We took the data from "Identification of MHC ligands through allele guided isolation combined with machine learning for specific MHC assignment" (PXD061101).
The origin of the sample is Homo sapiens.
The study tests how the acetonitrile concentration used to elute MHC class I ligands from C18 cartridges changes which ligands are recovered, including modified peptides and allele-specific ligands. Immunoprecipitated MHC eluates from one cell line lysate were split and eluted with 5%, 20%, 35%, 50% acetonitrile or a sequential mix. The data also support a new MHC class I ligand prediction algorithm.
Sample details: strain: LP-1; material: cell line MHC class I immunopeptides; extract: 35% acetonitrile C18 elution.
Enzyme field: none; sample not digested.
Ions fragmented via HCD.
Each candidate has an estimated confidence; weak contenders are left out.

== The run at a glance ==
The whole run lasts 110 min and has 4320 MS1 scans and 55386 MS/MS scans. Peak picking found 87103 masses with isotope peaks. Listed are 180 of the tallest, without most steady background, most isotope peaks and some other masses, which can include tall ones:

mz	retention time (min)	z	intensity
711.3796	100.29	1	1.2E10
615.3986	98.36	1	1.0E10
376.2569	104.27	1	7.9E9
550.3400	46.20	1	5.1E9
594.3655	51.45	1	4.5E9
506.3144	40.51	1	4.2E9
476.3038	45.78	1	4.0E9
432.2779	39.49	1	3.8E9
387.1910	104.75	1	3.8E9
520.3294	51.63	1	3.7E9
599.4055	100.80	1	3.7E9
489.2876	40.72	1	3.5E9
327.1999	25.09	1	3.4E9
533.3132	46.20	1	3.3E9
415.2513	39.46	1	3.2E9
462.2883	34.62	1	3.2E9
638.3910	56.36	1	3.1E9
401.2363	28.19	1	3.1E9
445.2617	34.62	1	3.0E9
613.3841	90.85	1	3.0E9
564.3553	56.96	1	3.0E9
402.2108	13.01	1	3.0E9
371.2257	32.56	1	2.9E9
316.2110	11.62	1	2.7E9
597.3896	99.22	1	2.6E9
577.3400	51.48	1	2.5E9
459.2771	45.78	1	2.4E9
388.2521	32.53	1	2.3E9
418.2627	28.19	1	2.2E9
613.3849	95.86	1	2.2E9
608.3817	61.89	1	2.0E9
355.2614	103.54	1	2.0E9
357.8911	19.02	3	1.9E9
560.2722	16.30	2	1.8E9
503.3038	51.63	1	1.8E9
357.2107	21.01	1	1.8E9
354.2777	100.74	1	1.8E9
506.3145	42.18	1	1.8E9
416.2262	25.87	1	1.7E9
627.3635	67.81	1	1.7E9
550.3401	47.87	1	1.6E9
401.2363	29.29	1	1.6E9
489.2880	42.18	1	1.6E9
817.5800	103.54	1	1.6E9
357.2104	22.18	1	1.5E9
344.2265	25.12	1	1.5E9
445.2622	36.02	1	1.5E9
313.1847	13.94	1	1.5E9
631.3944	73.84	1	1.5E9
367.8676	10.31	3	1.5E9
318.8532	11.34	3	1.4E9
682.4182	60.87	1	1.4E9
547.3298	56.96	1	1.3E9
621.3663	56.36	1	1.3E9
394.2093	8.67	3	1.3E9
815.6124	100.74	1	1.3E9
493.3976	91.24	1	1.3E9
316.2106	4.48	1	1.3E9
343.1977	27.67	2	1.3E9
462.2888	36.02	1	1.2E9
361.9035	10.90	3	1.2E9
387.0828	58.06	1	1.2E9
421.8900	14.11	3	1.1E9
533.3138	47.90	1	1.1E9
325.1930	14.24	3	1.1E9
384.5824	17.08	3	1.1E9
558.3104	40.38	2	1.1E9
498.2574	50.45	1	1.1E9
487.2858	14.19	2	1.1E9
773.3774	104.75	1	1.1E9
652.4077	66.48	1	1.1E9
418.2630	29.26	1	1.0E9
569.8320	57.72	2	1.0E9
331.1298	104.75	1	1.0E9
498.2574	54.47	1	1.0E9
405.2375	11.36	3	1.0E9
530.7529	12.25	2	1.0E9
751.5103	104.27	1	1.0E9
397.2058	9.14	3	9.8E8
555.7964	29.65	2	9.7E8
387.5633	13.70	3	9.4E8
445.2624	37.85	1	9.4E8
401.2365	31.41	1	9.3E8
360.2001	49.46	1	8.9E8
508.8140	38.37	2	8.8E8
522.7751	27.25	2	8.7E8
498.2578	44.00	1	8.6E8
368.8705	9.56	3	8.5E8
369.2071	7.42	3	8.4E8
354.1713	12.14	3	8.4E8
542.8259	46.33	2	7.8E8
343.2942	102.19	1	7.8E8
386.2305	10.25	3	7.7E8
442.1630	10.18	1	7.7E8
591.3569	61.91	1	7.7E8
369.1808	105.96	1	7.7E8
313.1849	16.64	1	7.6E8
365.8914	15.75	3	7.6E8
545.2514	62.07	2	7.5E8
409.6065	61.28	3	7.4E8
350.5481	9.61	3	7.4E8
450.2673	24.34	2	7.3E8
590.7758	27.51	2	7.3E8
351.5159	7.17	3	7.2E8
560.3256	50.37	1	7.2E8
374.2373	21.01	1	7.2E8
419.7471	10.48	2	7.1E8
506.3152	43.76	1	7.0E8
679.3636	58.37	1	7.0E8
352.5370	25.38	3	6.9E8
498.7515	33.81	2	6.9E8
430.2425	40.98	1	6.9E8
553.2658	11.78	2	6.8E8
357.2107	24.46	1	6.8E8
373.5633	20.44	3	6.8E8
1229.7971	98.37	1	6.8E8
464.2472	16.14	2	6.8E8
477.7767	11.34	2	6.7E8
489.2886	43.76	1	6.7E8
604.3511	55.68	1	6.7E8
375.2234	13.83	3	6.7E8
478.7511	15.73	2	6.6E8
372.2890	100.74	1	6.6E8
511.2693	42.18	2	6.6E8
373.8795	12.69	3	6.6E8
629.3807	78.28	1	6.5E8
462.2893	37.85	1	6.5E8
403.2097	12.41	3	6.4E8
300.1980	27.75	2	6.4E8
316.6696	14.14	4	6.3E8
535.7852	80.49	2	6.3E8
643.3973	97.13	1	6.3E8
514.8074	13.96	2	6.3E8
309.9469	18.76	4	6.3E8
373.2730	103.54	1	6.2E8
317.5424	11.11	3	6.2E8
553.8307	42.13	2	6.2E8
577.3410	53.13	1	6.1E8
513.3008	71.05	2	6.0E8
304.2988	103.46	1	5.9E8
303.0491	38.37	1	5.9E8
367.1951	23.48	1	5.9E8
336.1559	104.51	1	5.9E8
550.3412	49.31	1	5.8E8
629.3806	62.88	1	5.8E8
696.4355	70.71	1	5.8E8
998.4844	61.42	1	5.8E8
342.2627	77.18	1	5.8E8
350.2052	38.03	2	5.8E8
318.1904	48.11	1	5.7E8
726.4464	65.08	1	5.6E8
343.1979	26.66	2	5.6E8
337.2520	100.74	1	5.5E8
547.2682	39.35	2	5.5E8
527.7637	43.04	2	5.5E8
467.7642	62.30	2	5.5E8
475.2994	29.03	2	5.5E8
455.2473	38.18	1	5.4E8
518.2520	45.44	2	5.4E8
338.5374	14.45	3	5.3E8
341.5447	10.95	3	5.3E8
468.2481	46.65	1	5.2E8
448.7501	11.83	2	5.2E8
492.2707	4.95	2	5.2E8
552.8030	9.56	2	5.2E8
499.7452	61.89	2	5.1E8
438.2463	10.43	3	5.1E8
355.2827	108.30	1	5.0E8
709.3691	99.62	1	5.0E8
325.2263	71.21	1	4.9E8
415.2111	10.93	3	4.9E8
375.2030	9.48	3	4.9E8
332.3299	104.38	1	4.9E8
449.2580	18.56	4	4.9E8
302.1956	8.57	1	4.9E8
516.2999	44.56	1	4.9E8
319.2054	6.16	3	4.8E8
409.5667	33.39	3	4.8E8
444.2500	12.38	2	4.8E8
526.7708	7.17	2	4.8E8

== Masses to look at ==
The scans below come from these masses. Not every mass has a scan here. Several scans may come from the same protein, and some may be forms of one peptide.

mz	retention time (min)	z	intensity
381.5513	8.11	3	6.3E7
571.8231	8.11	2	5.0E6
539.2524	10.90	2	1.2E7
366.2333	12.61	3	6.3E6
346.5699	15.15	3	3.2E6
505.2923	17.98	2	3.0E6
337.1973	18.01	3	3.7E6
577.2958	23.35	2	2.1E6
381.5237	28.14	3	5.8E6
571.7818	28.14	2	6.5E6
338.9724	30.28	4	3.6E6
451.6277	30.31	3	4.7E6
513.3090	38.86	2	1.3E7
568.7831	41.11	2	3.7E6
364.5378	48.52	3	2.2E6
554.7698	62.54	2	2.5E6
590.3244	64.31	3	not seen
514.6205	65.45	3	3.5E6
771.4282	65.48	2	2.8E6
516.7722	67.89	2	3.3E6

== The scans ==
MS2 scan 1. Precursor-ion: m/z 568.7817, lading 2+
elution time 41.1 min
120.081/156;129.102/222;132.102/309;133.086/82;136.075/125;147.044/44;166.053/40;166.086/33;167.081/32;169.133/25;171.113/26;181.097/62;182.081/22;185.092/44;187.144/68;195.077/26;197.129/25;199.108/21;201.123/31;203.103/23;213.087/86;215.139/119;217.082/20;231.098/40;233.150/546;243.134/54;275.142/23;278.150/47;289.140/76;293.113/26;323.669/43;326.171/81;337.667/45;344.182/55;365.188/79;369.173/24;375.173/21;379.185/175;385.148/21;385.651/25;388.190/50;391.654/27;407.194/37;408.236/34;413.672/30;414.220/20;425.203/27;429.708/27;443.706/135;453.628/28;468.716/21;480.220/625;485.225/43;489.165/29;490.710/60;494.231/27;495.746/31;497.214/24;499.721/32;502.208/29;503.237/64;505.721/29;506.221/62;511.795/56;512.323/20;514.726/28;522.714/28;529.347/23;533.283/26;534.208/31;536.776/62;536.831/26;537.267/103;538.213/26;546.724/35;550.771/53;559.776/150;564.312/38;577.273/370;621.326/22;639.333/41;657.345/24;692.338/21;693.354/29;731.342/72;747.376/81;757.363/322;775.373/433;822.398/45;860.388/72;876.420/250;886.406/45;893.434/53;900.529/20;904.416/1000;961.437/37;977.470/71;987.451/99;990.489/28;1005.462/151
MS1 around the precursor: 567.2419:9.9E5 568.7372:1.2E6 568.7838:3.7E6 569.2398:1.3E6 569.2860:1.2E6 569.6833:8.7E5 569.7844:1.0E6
Match: [Gln->pyro-Glu]-QPRDPPTETL (99%)
Identified fragments: 132.102 [y1] | 233.150 [y2] | 657.345 [y6] | 480.220 [b4] | 577.273 [b5] | 289.140 [b5++] | 337.667 [b6++] | 775.373 [b7] | 388.190 [b7++] | 904.416 [b8] | 1005.462 [b9] | 503.237 [b9++] | 215.139 [y2-H2O] | 344.182 [y3-H2O] | 639.333 [y6-H2O] | 757.363 [b7-H2O] | 379.185 [b7-H2O++] | 886.406 [b8-H2O] | 443.706 [b8-H2O++] | 987.451 [b9-H2O] | 494.231 [b9-H2O++] | 181.097 [a2] | 747.376 [a7] | 876.420 [a8] | 977.470 [a9] | 559.776 [precursor-H2O++] | 171.113 [int PT-CO] | 185.092 [int DP-CO] | 199.108 [int PT] | 203.103 [int TE-CO] | 213.087 [int DP] | 231.098 [int TE] | 425.203 [int PPTE]
Looks chimeric with: M[Oxidation]PAEEFREL [z=2] - 564.312 [y4] | 693.354 [y5] | 822.398 [y6] | 893.434 [y7] | 990.489 [y8]

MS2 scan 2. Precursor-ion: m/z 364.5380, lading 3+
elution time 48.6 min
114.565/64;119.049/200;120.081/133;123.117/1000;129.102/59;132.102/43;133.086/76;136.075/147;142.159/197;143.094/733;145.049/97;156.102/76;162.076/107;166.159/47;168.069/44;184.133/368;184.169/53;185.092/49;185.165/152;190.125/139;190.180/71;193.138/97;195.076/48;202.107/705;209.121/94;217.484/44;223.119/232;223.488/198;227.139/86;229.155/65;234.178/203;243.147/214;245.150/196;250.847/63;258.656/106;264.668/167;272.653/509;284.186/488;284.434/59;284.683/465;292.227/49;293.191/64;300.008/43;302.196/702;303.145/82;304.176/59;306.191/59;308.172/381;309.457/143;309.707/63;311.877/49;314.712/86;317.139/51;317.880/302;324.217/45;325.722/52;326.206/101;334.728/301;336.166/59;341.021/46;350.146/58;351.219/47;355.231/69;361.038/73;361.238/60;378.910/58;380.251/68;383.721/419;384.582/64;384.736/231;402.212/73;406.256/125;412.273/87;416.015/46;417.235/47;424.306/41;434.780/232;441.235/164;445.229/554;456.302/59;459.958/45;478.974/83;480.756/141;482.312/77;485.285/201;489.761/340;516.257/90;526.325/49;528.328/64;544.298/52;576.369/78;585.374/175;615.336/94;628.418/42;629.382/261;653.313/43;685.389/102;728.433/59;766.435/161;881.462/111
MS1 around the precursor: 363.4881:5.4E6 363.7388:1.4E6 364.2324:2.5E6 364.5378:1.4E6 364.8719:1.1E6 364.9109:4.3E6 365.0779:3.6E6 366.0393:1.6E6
Match: IPDHFRPPL (90%)
Identified fragments: 132.102 [y1] | 229.155 [y2] | 326.206 [y3] | 482.312 [y4] | 629.382 [y5] | 766.435 [y6] | 383.721 [y6++] | 881.462 [y7] | 441.235 [y7++] | 489.761 [y8++] | 480.756 [b8++] | 120.081 [F immonium]

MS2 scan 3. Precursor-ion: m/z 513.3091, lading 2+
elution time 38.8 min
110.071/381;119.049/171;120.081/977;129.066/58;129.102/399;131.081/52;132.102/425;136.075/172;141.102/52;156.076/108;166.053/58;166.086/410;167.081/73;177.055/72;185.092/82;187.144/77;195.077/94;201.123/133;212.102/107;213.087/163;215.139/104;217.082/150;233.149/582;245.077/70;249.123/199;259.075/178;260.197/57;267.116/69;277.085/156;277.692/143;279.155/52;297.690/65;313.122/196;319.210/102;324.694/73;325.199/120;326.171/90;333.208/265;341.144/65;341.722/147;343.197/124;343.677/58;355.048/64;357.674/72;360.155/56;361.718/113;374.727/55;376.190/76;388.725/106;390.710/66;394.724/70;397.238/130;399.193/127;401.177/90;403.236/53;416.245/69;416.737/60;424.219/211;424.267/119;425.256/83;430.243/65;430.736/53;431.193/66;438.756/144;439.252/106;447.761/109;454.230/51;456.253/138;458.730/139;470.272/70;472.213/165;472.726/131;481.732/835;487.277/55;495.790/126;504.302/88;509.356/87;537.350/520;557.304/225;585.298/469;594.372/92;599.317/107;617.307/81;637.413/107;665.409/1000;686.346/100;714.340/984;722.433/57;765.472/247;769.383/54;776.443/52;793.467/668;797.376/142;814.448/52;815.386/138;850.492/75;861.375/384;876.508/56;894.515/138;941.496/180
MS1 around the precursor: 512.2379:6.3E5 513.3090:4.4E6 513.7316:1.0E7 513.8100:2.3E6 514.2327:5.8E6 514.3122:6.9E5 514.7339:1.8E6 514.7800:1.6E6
Match: APRVLQQTL (99%)
Identified fragments: 132.102 [y1] | 233.149 [y2] | 325.199 [b3] | 424.267 [b4] | 537.350 [b5] | 665.409 [b6] | 333.208 [b6++] | 793.467 [b7] | 397.238 [b7++] | 894.515 [b8] | 447.761 [b8++] | 215.139 [y2-H2O] | 343.197 [y3-H2O] | 324.694 [b6-NH3++] | 776.443 [b7-NH3] | 388.725 [b7-NH3++] | 876.508 [b8-H2O] | 438.756 [b8-H2O++] | 439.252 [b8-NH3++] | 141.102 [a2] | 509.356 [a5] | 637.413 [a6] | 765.472 [a7] | 504.302 [precursor-H2O++] | 594.372 [int PRVLQ] | 722.433 [int PRVLQQ]

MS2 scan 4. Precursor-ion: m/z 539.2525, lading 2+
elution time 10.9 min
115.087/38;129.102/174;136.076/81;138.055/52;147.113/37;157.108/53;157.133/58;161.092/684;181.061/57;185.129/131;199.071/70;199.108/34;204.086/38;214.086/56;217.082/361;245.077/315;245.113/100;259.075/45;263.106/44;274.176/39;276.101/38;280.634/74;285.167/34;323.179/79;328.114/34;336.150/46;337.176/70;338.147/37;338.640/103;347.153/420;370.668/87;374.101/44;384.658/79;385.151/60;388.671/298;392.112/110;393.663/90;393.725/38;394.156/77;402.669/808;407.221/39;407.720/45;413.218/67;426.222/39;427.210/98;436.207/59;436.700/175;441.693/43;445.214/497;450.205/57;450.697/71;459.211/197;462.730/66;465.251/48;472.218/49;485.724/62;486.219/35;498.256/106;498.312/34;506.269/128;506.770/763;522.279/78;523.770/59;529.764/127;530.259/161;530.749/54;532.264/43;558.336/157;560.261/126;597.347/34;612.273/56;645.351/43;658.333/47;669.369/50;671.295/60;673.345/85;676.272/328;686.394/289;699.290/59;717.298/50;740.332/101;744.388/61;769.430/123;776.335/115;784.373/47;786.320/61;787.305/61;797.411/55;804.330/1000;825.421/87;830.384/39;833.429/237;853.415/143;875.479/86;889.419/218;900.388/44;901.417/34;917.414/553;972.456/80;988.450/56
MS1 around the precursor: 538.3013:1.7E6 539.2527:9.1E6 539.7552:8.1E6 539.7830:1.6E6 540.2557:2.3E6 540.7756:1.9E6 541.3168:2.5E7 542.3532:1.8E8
Match: DEM[Oxidation]QRQLAA (99%)
Identified fragments: 161.092 [y2] | 274.176 [y3] | 558.336 [y5] | 686.394 [y6] | 833.429 [y7] | 245.077 [b2] | 392.112 [b3] | 676.272 [b5] | 338.640 [b5++] | 804.330 [b6] | 402.669 [b6++] | 917.414 [b7] | 459.211 [b7++] | 988.450 [b8] | 669.369 [y6-NH3] | 769.430 [y7-CH4SO] | 328.114 [b3-CH4SO] | 374.101 [b3-H2O] | 612.273 [b5-CH4SO] | 740.332 [b6-CH4SO] | 786.320 [b6-H2O] | 787.305 [b6-NH3] | 393.663 [b6-H2O++] | 394.156 [b6-NH3++] | 853.415 [b7-CH4SO] | 900.388 [b7-NH3] | 450.205 [b7-H2O++] | 450.697 [b7-NH3++] | 485.724 [b8-H2O++] | 486.219 [b8-NH3++] | 217.082 [a2] | 776.335 [a6] | 889.419 [a7] | 157.133 [int LA-CO] | 185.129 [int LA] | 276.101 [int M[Oxidation]Q] | 285.167 [int QR] | 560.261 [int M[Oxidation]QRQ]

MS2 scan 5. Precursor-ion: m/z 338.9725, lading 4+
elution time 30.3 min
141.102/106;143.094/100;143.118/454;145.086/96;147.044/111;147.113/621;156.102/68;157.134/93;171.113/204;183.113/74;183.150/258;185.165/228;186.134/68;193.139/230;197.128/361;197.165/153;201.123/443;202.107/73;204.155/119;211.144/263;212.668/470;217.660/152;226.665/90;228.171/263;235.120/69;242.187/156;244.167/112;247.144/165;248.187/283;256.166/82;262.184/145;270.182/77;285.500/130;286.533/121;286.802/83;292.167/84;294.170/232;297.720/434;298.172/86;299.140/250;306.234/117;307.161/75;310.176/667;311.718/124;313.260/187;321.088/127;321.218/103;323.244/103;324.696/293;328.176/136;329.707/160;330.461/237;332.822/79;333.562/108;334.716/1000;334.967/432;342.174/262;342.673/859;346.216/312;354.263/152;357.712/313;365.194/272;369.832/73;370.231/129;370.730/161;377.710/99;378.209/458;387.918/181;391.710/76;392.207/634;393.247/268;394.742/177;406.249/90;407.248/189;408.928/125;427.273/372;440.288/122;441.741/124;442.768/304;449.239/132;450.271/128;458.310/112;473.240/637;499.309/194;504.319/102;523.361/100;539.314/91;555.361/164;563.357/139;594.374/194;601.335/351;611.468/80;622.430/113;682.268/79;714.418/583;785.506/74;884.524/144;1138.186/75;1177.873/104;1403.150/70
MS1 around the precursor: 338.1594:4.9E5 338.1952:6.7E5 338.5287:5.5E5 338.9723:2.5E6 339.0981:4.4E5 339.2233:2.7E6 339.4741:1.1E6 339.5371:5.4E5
Match: KVKLAVLKYYK (99%)
Identified fragments: 147.113 [y1] | 310.176 [y2] | 473.240 [y3] | 601.335 [y4] | 714.418 [y5] | 357.712 [y5++] | 407.248 [y6++] | 884.524 [y7] | 442.768 [y7++] | 499.309 [y8++] | 563.357 [y9++] | 408.928 [y10+++] | 228.171 [b2] | 292.167 [y2-H2O] | 211.144 [b2-NH3] | 226.665 [b4-NH3++] | 523.361 [b5-NH3] | 262.184 [b5-NH3++] | 622.430 [b6-NH3] | 311.718 [b6-NH3++] | 334.716 [precursor-NH3++++] | 504.319 [int VLKY] | 334.967 [precursor-NH3++++ iso1]

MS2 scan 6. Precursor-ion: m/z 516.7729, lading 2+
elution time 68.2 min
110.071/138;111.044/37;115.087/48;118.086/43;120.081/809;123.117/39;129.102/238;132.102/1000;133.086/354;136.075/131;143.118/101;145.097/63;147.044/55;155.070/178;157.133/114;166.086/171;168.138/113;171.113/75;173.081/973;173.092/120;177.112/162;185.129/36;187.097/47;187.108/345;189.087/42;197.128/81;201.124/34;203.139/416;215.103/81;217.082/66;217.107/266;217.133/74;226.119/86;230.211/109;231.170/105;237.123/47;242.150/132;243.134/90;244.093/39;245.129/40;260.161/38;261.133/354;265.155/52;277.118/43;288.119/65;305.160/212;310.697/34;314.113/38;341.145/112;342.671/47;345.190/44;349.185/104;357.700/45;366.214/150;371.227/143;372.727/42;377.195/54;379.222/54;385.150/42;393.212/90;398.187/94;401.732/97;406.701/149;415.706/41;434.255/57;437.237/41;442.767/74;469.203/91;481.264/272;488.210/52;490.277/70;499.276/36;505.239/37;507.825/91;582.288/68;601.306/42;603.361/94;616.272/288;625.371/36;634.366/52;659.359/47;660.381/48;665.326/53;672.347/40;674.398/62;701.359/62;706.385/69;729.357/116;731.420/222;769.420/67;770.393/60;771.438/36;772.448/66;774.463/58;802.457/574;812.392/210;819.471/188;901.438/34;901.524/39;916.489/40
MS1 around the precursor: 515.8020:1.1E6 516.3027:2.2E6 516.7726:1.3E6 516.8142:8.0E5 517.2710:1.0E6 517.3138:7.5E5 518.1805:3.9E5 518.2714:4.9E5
Match: FPQDQLTAL (99%)
Identified fragments: 132.102 [y1] | 203.139 [y2] | 245.129 [b2] | 488.210 [b4] | 616.272 [b5] | 729.357 [b6] | 901.438 [b8] | 185.129 [y2-H2O] | 812.392 [b7-H2O] | 217.133 [a2] | 345.190 [a3] | 701.359 [a6] | 341.145 [int PQD] | 469.203 [int PQDQ] | 582.288 [int PQDQL] | 120.081 [F immonium]

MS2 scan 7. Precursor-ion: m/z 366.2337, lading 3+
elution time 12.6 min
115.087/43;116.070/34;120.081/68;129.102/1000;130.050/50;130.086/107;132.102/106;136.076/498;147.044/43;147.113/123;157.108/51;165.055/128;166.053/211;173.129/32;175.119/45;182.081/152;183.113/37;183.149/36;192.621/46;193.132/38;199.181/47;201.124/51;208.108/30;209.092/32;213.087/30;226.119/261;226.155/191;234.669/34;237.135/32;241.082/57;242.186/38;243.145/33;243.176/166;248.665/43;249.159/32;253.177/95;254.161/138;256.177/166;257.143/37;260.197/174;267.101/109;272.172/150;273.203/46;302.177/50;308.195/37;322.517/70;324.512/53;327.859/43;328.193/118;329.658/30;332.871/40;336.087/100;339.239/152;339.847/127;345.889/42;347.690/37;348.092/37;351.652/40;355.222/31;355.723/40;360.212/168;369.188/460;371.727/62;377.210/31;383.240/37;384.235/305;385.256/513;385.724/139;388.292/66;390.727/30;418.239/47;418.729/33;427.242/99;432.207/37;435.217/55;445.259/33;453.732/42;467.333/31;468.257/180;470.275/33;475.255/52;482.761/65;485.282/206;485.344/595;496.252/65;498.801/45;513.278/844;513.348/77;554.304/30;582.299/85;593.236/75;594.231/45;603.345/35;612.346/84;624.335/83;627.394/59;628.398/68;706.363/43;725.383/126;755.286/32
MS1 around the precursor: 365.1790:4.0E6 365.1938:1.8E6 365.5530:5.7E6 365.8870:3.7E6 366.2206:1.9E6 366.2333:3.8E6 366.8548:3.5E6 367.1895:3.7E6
Match: RVQEVPKLK (99%)
Identified fragments: 147.113 [y1] | 260.197 [y2] | 388.292 [y3] | 485.344 [y4] | 243.176 [y4++] | 256.177 [b2] | 384.235 [b3] | 192.621 [b3++] | 513.278 [b4] | 257.143 [b4++] | 612.346 [b5] | 129.102 [y1-H2O] | 130.086 [y1-NH3] | 242.186 [y2-H2O] | 467.333 [y4-H2O] | 120.081 [b2-NH3++] | 496.252 [b4-NH3] | 485.282 [a4] | 339.239 [int PKL]

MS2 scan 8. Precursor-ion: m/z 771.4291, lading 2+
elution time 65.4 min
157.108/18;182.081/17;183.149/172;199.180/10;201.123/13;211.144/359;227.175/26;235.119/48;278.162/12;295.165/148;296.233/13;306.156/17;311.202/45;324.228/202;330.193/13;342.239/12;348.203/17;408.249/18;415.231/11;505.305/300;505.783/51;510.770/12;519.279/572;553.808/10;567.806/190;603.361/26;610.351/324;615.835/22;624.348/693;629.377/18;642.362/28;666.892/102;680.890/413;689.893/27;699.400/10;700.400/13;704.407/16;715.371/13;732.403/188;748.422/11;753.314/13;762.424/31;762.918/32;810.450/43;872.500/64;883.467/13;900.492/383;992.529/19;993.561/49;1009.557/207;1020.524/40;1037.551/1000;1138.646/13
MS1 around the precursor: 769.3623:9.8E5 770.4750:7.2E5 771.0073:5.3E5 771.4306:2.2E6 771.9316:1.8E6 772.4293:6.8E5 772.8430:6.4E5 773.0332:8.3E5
Match: RLYGLEPAHPLLY (99%)
Identified fragments: 182.081 [y1] | 295.165 [y2] | 408.249 [y3] | 505.305 [y4] | 642.362 [y5] | 810.450 [y7] | 603.361 [b5] | 732.403 [b6] | 415.231 [b7++] | 900.492 [b8] | 1037.551 [b9] | 519.279 [b9++] | 567.806 [b10++] | 624.348 [b11++] | 680.890 [b12++] | 715.371 [b6-NH3] | 883.467 [b8-NH3] | 1020.524 [b9-NH3] | 510.770 [b9-NH3++] | 615.835 [b11-NH3++] | 704.407 [a6] | 872.500 [a8] | 1009.557 [a9] | 762.424 [precursor-H2O++] | 762.918 [precursor-NH3++] | 183.149 [int PL-CO] | 199.180 [int LL-CO] | 211.144 [int PL] | 227.175 [int LL] | 235.119 [int HP] | 306.156 [int PAH] | 324.228 [int PLL] | 348.203 [int HPL] | 629.377 [int PAHPLL]

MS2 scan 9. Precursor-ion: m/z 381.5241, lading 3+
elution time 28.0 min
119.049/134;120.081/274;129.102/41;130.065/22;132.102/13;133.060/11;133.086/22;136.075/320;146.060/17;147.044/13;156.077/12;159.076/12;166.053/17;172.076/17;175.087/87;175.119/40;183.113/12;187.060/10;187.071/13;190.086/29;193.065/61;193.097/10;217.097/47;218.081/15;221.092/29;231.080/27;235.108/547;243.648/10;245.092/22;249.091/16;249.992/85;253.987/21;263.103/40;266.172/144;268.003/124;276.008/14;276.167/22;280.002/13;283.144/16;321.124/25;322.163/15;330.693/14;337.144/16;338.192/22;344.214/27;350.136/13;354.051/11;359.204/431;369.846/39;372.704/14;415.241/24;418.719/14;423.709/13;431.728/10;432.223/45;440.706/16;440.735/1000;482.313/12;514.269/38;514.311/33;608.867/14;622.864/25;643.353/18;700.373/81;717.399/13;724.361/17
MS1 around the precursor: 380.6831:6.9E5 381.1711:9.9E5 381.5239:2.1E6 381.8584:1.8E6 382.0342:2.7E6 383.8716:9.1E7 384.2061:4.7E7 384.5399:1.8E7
Match: DFYGEVRTR (99%)
Identified fragments: 175.119 [y1] | 276.167 [y2] | 266.172 [y4++] | 330.693 [y5++] | 717.399 [y6] | 359.204 [y6++] | 440.735 [y7++] | 514.269 [y8++] | 263.103 [b2] | 415.241 [y3-NH3] | 514.311 [y4-NH3] | 643.353 [y5-NH3] | 700.373 [y6-NH3] | 431.728 [y7-H2O++] | 432.223 [y7-NH3++] | 245.092 [b2-H2O] | 235.108 [a2] | 159.076 [int GE-CO] | 187.071 [int GE] | 193.097 [int YG-CO] | 221.092 [int YG] | 350.136 [int YGE] | 120.081 [F immonium] | 136.075 [Y immonium]

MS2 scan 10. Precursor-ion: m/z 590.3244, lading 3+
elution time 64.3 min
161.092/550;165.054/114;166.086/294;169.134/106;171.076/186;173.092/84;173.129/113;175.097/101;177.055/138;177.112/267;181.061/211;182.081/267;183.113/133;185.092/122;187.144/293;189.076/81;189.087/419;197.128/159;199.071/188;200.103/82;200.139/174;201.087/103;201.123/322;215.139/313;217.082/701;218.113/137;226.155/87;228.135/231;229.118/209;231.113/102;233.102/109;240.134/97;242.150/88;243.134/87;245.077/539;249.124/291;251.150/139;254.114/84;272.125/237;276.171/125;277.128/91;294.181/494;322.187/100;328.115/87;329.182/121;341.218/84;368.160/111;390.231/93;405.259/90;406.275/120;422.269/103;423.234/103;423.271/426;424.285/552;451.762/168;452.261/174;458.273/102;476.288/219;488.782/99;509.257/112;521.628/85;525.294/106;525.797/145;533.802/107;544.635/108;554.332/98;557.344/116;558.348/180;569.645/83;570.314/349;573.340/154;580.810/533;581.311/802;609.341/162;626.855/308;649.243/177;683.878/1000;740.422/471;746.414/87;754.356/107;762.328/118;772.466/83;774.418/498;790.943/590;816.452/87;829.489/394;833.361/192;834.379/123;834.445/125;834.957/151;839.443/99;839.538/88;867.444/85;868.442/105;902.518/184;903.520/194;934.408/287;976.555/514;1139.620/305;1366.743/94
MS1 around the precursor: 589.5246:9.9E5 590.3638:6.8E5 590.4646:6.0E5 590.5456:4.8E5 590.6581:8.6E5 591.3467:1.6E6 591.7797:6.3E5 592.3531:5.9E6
Match: TSTINLYFGSKVRSPV (99%)
Identified fragments: 215.139 [y2] | 458.273 [y4] | 557.344 [y5] | 772.466 [y7] | 829.489 [y8] | 976.555 [y9] | 488.782 [y9++] | 1139.620 [y10] | 570.314 [y10++] | 626.855 [y11++] | 1366.743 [y12] | 683.878 [y12++] | 740.422 [y13++] | 790.943 [y14++] | 189.087 [b2] | 197.128 [y2-H2O] | 171.076 [b2-H2O] | 272.125 [b3-H2O] | 161.092 [a2] | 329.182 [int TIN] | 341.218 [int INL] | 368.160 [int YFG]

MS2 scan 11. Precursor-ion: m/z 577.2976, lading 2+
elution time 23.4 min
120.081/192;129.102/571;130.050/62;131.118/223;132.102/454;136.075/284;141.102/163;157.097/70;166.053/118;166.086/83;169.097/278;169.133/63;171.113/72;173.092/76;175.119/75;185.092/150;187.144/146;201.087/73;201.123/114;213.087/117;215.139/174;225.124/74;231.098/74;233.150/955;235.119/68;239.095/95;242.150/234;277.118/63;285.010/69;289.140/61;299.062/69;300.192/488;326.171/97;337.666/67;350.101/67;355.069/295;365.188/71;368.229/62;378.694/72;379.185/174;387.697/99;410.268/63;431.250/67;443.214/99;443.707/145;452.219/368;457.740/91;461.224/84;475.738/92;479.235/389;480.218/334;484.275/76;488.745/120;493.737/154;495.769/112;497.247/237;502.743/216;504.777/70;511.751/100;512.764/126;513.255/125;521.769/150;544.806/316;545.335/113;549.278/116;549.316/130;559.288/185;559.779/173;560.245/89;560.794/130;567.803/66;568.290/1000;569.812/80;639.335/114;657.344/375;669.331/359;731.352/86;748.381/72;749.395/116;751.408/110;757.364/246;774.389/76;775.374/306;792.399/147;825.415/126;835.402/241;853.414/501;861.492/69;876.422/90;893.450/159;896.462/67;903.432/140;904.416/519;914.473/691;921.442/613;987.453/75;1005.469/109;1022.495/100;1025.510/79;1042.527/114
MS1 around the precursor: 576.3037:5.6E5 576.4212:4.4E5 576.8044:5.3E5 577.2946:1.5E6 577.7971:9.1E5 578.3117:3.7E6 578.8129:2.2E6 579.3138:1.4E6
Relative to scan 1, the neutral mass is about 17.03 Da heavier. Shared peaks include that scan's y1, y2 and y6. Moved by the same mass, divided by the ion's charge: scan 1's b4 to 497.247, b7 to 792.399, b8 to 921.442, b9 to 1022.495, b9++ to 511.751.
Match: QPRDPPTETL (99%)
Identified fragments: 132.102 [y1] | 233.150 [y2] | 657.344 [y6] | 497.247 [b4] | 792.399 [b7] | 921.442 [b8] | 461.224 [b8++] | 1022.495 [b9] | 511.751 [b9++] | 215.139 [y2-H2O] | 639.335 [y6-H2O] | 479.235 [b4-H2O] | 480.218 [b4-NH3] | 289.140 [b5-NH3++] | 337.666 [b6-NH3++] | 774.389 [b7-H2O] | 775.374 [b7-NH3] | 387.697 [b7-H2O++] | 903.432 [b8-H2O] | 904.416 [b8-NH3] | 452.219 [b8-H2O++] | 1005.469 [b9-NH3] | 502.743 [b9-H2O++] | 893.450 [a8] | 568.290 [precursor-H2O++]

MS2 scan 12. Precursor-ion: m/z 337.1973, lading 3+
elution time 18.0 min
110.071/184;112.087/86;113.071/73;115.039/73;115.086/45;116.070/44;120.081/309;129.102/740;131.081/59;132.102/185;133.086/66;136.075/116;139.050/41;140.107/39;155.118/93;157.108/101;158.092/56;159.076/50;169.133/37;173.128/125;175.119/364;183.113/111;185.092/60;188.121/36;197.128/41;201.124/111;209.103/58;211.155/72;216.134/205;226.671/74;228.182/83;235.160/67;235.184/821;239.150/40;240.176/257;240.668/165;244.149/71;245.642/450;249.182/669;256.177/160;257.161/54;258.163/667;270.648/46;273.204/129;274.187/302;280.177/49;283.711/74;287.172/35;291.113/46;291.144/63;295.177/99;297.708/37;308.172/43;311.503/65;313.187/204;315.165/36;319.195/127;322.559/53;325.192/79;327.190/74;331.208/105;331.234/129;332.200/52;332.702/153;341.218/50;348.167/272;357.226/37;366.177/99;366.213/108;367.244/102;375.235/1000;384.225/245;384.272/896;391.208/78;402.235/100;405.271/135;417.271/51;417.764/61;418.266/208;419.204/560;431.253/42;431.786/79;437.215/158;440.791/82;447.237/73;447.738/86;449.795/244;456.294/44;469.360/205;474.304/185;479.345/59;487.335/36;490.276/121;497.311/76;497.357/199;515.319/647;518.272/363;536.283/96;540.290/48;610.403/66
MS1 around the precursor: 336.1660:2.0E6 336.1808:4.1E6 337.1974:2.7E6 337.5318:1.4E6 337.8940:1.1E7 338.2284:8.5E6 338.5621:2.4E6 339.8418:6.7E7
Match: EVHAVVTVR (99%)
Identified fragments: 175.119 [y1] | 274.187 [y2] | 375.235 [y3] | 188.121 [y3++] | 474.304 [y4] | 366.177 [b3] | 437.215 [b4] | 536.283 [b5] | 157.108 [y1-H2O] | 158.092 [y1-NH3] | 257.161 [y2-NH3] | 357.226 [y3-H2O] | 456.294 [y4-H2O] | 348.167 [b3-H2O] | 419.204 [b4-H2O] | 518.272 [b5-H2O] | 201.124 [a2] | 308.172 [int VHA] | 110.071 [H immonium] | 112.087 [R-NH3 immonium]
Looks chimeric with: RVKLPSKAL [z=3] - 132.102 [y1] | 256.177 [b2] | 331.234 [y3] | 384.272 [b3] | 418.266 [y4] | 497.357 [b4] | 515.319 [y5]

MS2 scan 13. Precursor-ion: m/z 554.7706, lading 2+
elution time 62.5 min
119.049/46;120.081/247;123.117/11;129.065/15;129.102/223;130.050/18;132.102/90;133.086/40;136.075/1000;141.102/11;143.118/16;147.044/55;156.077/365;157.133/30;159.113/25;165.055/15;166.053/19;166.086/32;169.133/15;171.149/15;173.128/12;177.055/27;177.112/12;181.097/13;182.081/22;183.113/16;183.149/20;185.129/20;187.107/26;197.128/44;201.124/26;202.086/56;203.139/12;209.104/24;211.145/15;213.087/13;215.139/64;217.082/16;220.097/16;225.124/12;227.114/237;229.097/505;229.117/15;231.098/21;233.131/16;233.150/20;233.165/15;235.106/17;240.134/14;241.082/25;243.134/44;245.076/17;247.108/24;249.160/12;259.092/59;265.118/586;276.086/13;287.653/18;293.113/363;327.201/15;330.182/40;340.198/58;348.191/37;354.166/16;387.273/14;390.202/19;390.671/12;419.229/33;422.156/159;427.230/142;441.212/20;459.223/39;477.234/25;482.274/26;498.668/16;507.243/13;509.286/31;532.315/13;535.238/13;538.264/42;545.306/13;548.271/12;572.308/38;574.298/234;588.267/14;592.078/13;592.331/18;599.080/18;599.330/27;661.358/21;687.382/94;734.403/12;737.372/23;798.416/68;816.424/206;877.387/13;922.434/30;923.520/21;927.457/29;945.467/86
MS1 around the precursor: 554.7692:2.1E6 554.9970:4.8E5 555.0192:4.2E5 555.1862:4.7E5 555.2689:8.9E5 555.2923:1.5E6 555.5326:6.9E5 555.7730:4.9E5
Match: YEEIFSLAH (99%)
Identified fragments: 156.077 [y1] | 227.114 [y2] | 340.198 [y3] | 427.230 [y4] | 574.298 [y5] | 287.653 [y5++] | 687.382 [y6] | 816.424 [y7] | 945.467 [y8] | 293.113 [b2] | 422.156 [b3] | 535.238 [b4] | 209.104 [y2-H2O] | 798.416 [y7-H2O] | 927.457 [y8-H2O] | 265.118 [a2] | 507.243 [a4] | 157.133 [int LA-CO] | 173.128 [int SL-CO] | 183.113 [int SL-H2O] | 185.129 [int LA] | 201.124 [int SL] | 215.139 [int EI-CO] | 225.124 [int EI-H2O] | 231.098 [int EE-CO] | 235.106 [int FS] | 241.082 [int EE-H2O] | 243.134 [int EI] | 259.092 [int EE] | 330.182 [int IFS-H2O] | 348.191 [int IFS] | 390.202 [int EIF] | 419.229 [int FSLA] | 477.234 [int EIFS] | 120.081 [F immonium] | 136.075 [Y immonium]

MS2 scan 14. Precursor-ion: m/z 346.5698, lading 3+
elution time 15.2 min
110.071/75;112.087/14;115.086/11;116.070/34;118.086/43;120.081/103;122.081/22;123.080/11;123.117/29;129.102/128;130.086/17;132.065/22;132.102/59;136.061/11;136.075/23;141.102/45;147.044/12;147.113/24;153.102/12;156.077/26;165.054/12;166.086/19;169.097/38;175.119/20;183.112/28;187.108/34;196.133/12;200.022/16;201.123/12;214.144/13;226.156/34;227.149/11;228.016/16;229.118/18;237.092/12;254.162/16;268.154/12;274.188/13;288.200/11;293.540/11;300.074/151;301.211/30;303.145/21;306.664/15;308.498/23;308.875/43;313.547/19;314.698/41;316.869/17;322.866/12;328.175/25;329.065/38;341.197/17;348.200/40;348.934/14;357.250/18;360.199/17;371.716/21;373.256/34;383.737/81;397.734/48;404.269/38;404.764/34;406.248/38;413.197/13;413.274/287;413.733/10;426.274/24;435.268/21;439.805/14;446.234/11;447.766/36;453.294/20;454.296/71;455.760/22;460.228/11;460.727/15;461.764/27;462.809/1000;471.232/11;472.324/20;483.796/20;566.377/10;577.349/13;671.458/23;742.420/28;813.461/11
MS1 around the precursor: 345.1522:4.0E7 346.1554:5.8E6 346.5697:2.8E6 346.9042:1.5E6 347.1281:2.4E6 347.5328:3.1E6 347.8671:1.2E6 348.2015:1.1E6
Match: IPRAKVVRV (99%)
Identified fragments: 118.086 [y1] | 274.188 [y2] | 373.256 [y3] | 472.324 [y4] | 671.458 [y6] | 462.809 [y8++] | 308.875 [y8+++] | 566.377 [b5] | 454.296 [y8-NH3++] | 175.119 [b3-H2O++] | 453.294 [int PRAK] | 112.087 [R-NH3 immonium]

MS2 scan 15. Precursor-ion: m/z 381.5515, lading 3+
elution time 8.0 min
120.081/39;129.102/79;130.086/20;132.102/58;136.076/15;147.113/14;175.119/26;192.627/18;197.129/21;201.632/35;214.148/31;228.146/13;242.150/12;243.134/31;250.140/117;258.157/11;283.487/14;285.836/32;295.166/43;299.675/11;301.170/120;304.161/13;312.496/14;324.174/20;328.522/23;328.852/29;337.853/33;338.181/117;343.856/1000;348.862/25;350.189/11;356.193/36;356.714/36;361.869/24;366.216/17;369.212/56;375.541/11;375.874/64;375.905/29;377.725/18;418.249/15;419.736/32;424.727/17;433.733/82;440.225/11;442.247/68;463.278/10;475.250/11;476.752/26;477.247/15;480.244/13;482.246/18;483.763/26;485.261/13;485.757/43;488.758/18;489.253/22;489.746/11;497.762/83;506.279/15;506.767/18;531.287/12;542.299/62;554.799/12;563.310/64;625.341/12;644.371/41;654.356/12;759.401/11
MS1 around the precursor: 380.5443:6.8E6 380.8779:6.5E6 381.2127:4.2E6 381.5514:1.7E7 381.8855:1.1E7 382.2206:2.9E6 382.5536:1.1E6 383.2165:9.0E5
Match: RARDVREQL (99%)
Identified fragments: 132.102 [y1] | 644.371 [y5] | 759.401 [y6] | 228.146 [b2] | 192.627 [b3++] | 250.140 [b4++] | 299.675 [b5++] | 377.725 [b6++] | 442.247 [b7++] | 506.279 [b8++] | 242.150 [y2-H2O] | 243.134 [y2-NH3] | 485.261 [y8-NH3++] | 482.246 [b4-NH3] | 369.212 [b6-NH3++] | 433.733 [b7-NH3++] | 497.762 [b8-NH3++] | 375.874 [precursor-NH3+++]

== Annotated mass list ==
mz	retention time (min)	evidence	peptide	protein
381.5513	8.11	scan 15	RARDVREQL	DHX16
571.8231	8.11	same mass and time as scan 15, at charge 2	RARDVREQL	DHX16
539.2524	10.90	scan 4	DEM[Oxidation]QRQLAA	BICD1 (or a close relative)
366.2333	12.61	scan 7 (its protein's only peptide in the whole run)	RVQEVPKLK	RPL18 (rests on one peptide)
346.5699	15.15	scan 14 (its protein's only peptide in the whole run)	IPRAKVVRV	DEPDC7 (rests on one peptide)
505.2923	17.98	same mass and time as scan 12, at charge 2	EVHAVVTVR	AP2S1
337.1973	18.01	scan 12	EVHAVVTVR	AP2S1
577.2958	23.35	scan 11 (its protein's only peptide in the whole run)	QPRDPPTETL	FKBPL (rests on one peptide)
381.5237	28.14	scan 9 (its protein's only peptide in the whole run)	DFYGEVRTR	PTEN (rests on one peptide)
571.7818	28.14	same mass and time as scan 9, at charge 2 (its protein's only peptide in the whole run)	DFYGEVRTR	PTEN (rests on one peptide)
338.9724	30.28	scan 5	KVKLAVLKYYK	RPS27A
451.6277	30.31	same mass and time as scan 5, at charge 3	KVKLAVLKYYK	RPS27A
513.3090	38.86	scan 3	APRVLQQTL	IPO7
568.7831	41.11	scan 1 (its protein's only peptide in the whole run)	[Gln->pyro-Glu]-QPRDPPTETL	FKBPL (rests on one peptide)
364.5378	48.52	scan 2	IPDHFRPPL	FBRS
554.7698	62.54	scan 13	YEEIFSLAH	IPO7
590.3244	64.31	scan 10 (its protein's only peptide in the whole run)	TSTINLYFGSKVRSPV	GGT1 (or a close relative) (rests on one peptide)
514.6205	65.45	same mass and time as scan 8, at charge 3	RLYGLEPAHPLLY	FBRS
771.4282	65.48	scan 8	RLYGLEPAHPLLY	FBRS
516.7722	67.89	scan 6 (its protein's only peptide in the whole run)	FPQDQLTAL	MDH2 (rests on one peptide)

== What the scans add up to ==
- Scans 2 and 8: 2 peptides of Probable fibrosin-1 (FBRS, Q9HAH7). These scans cover residues 72-80 and 394-406 of its 460 residues.
- Scans 3 and 13: 2 peptides of Importin-7 (IPO7, O95373). These scans cover residues 318-326 and 652-660 of its 1038 residues.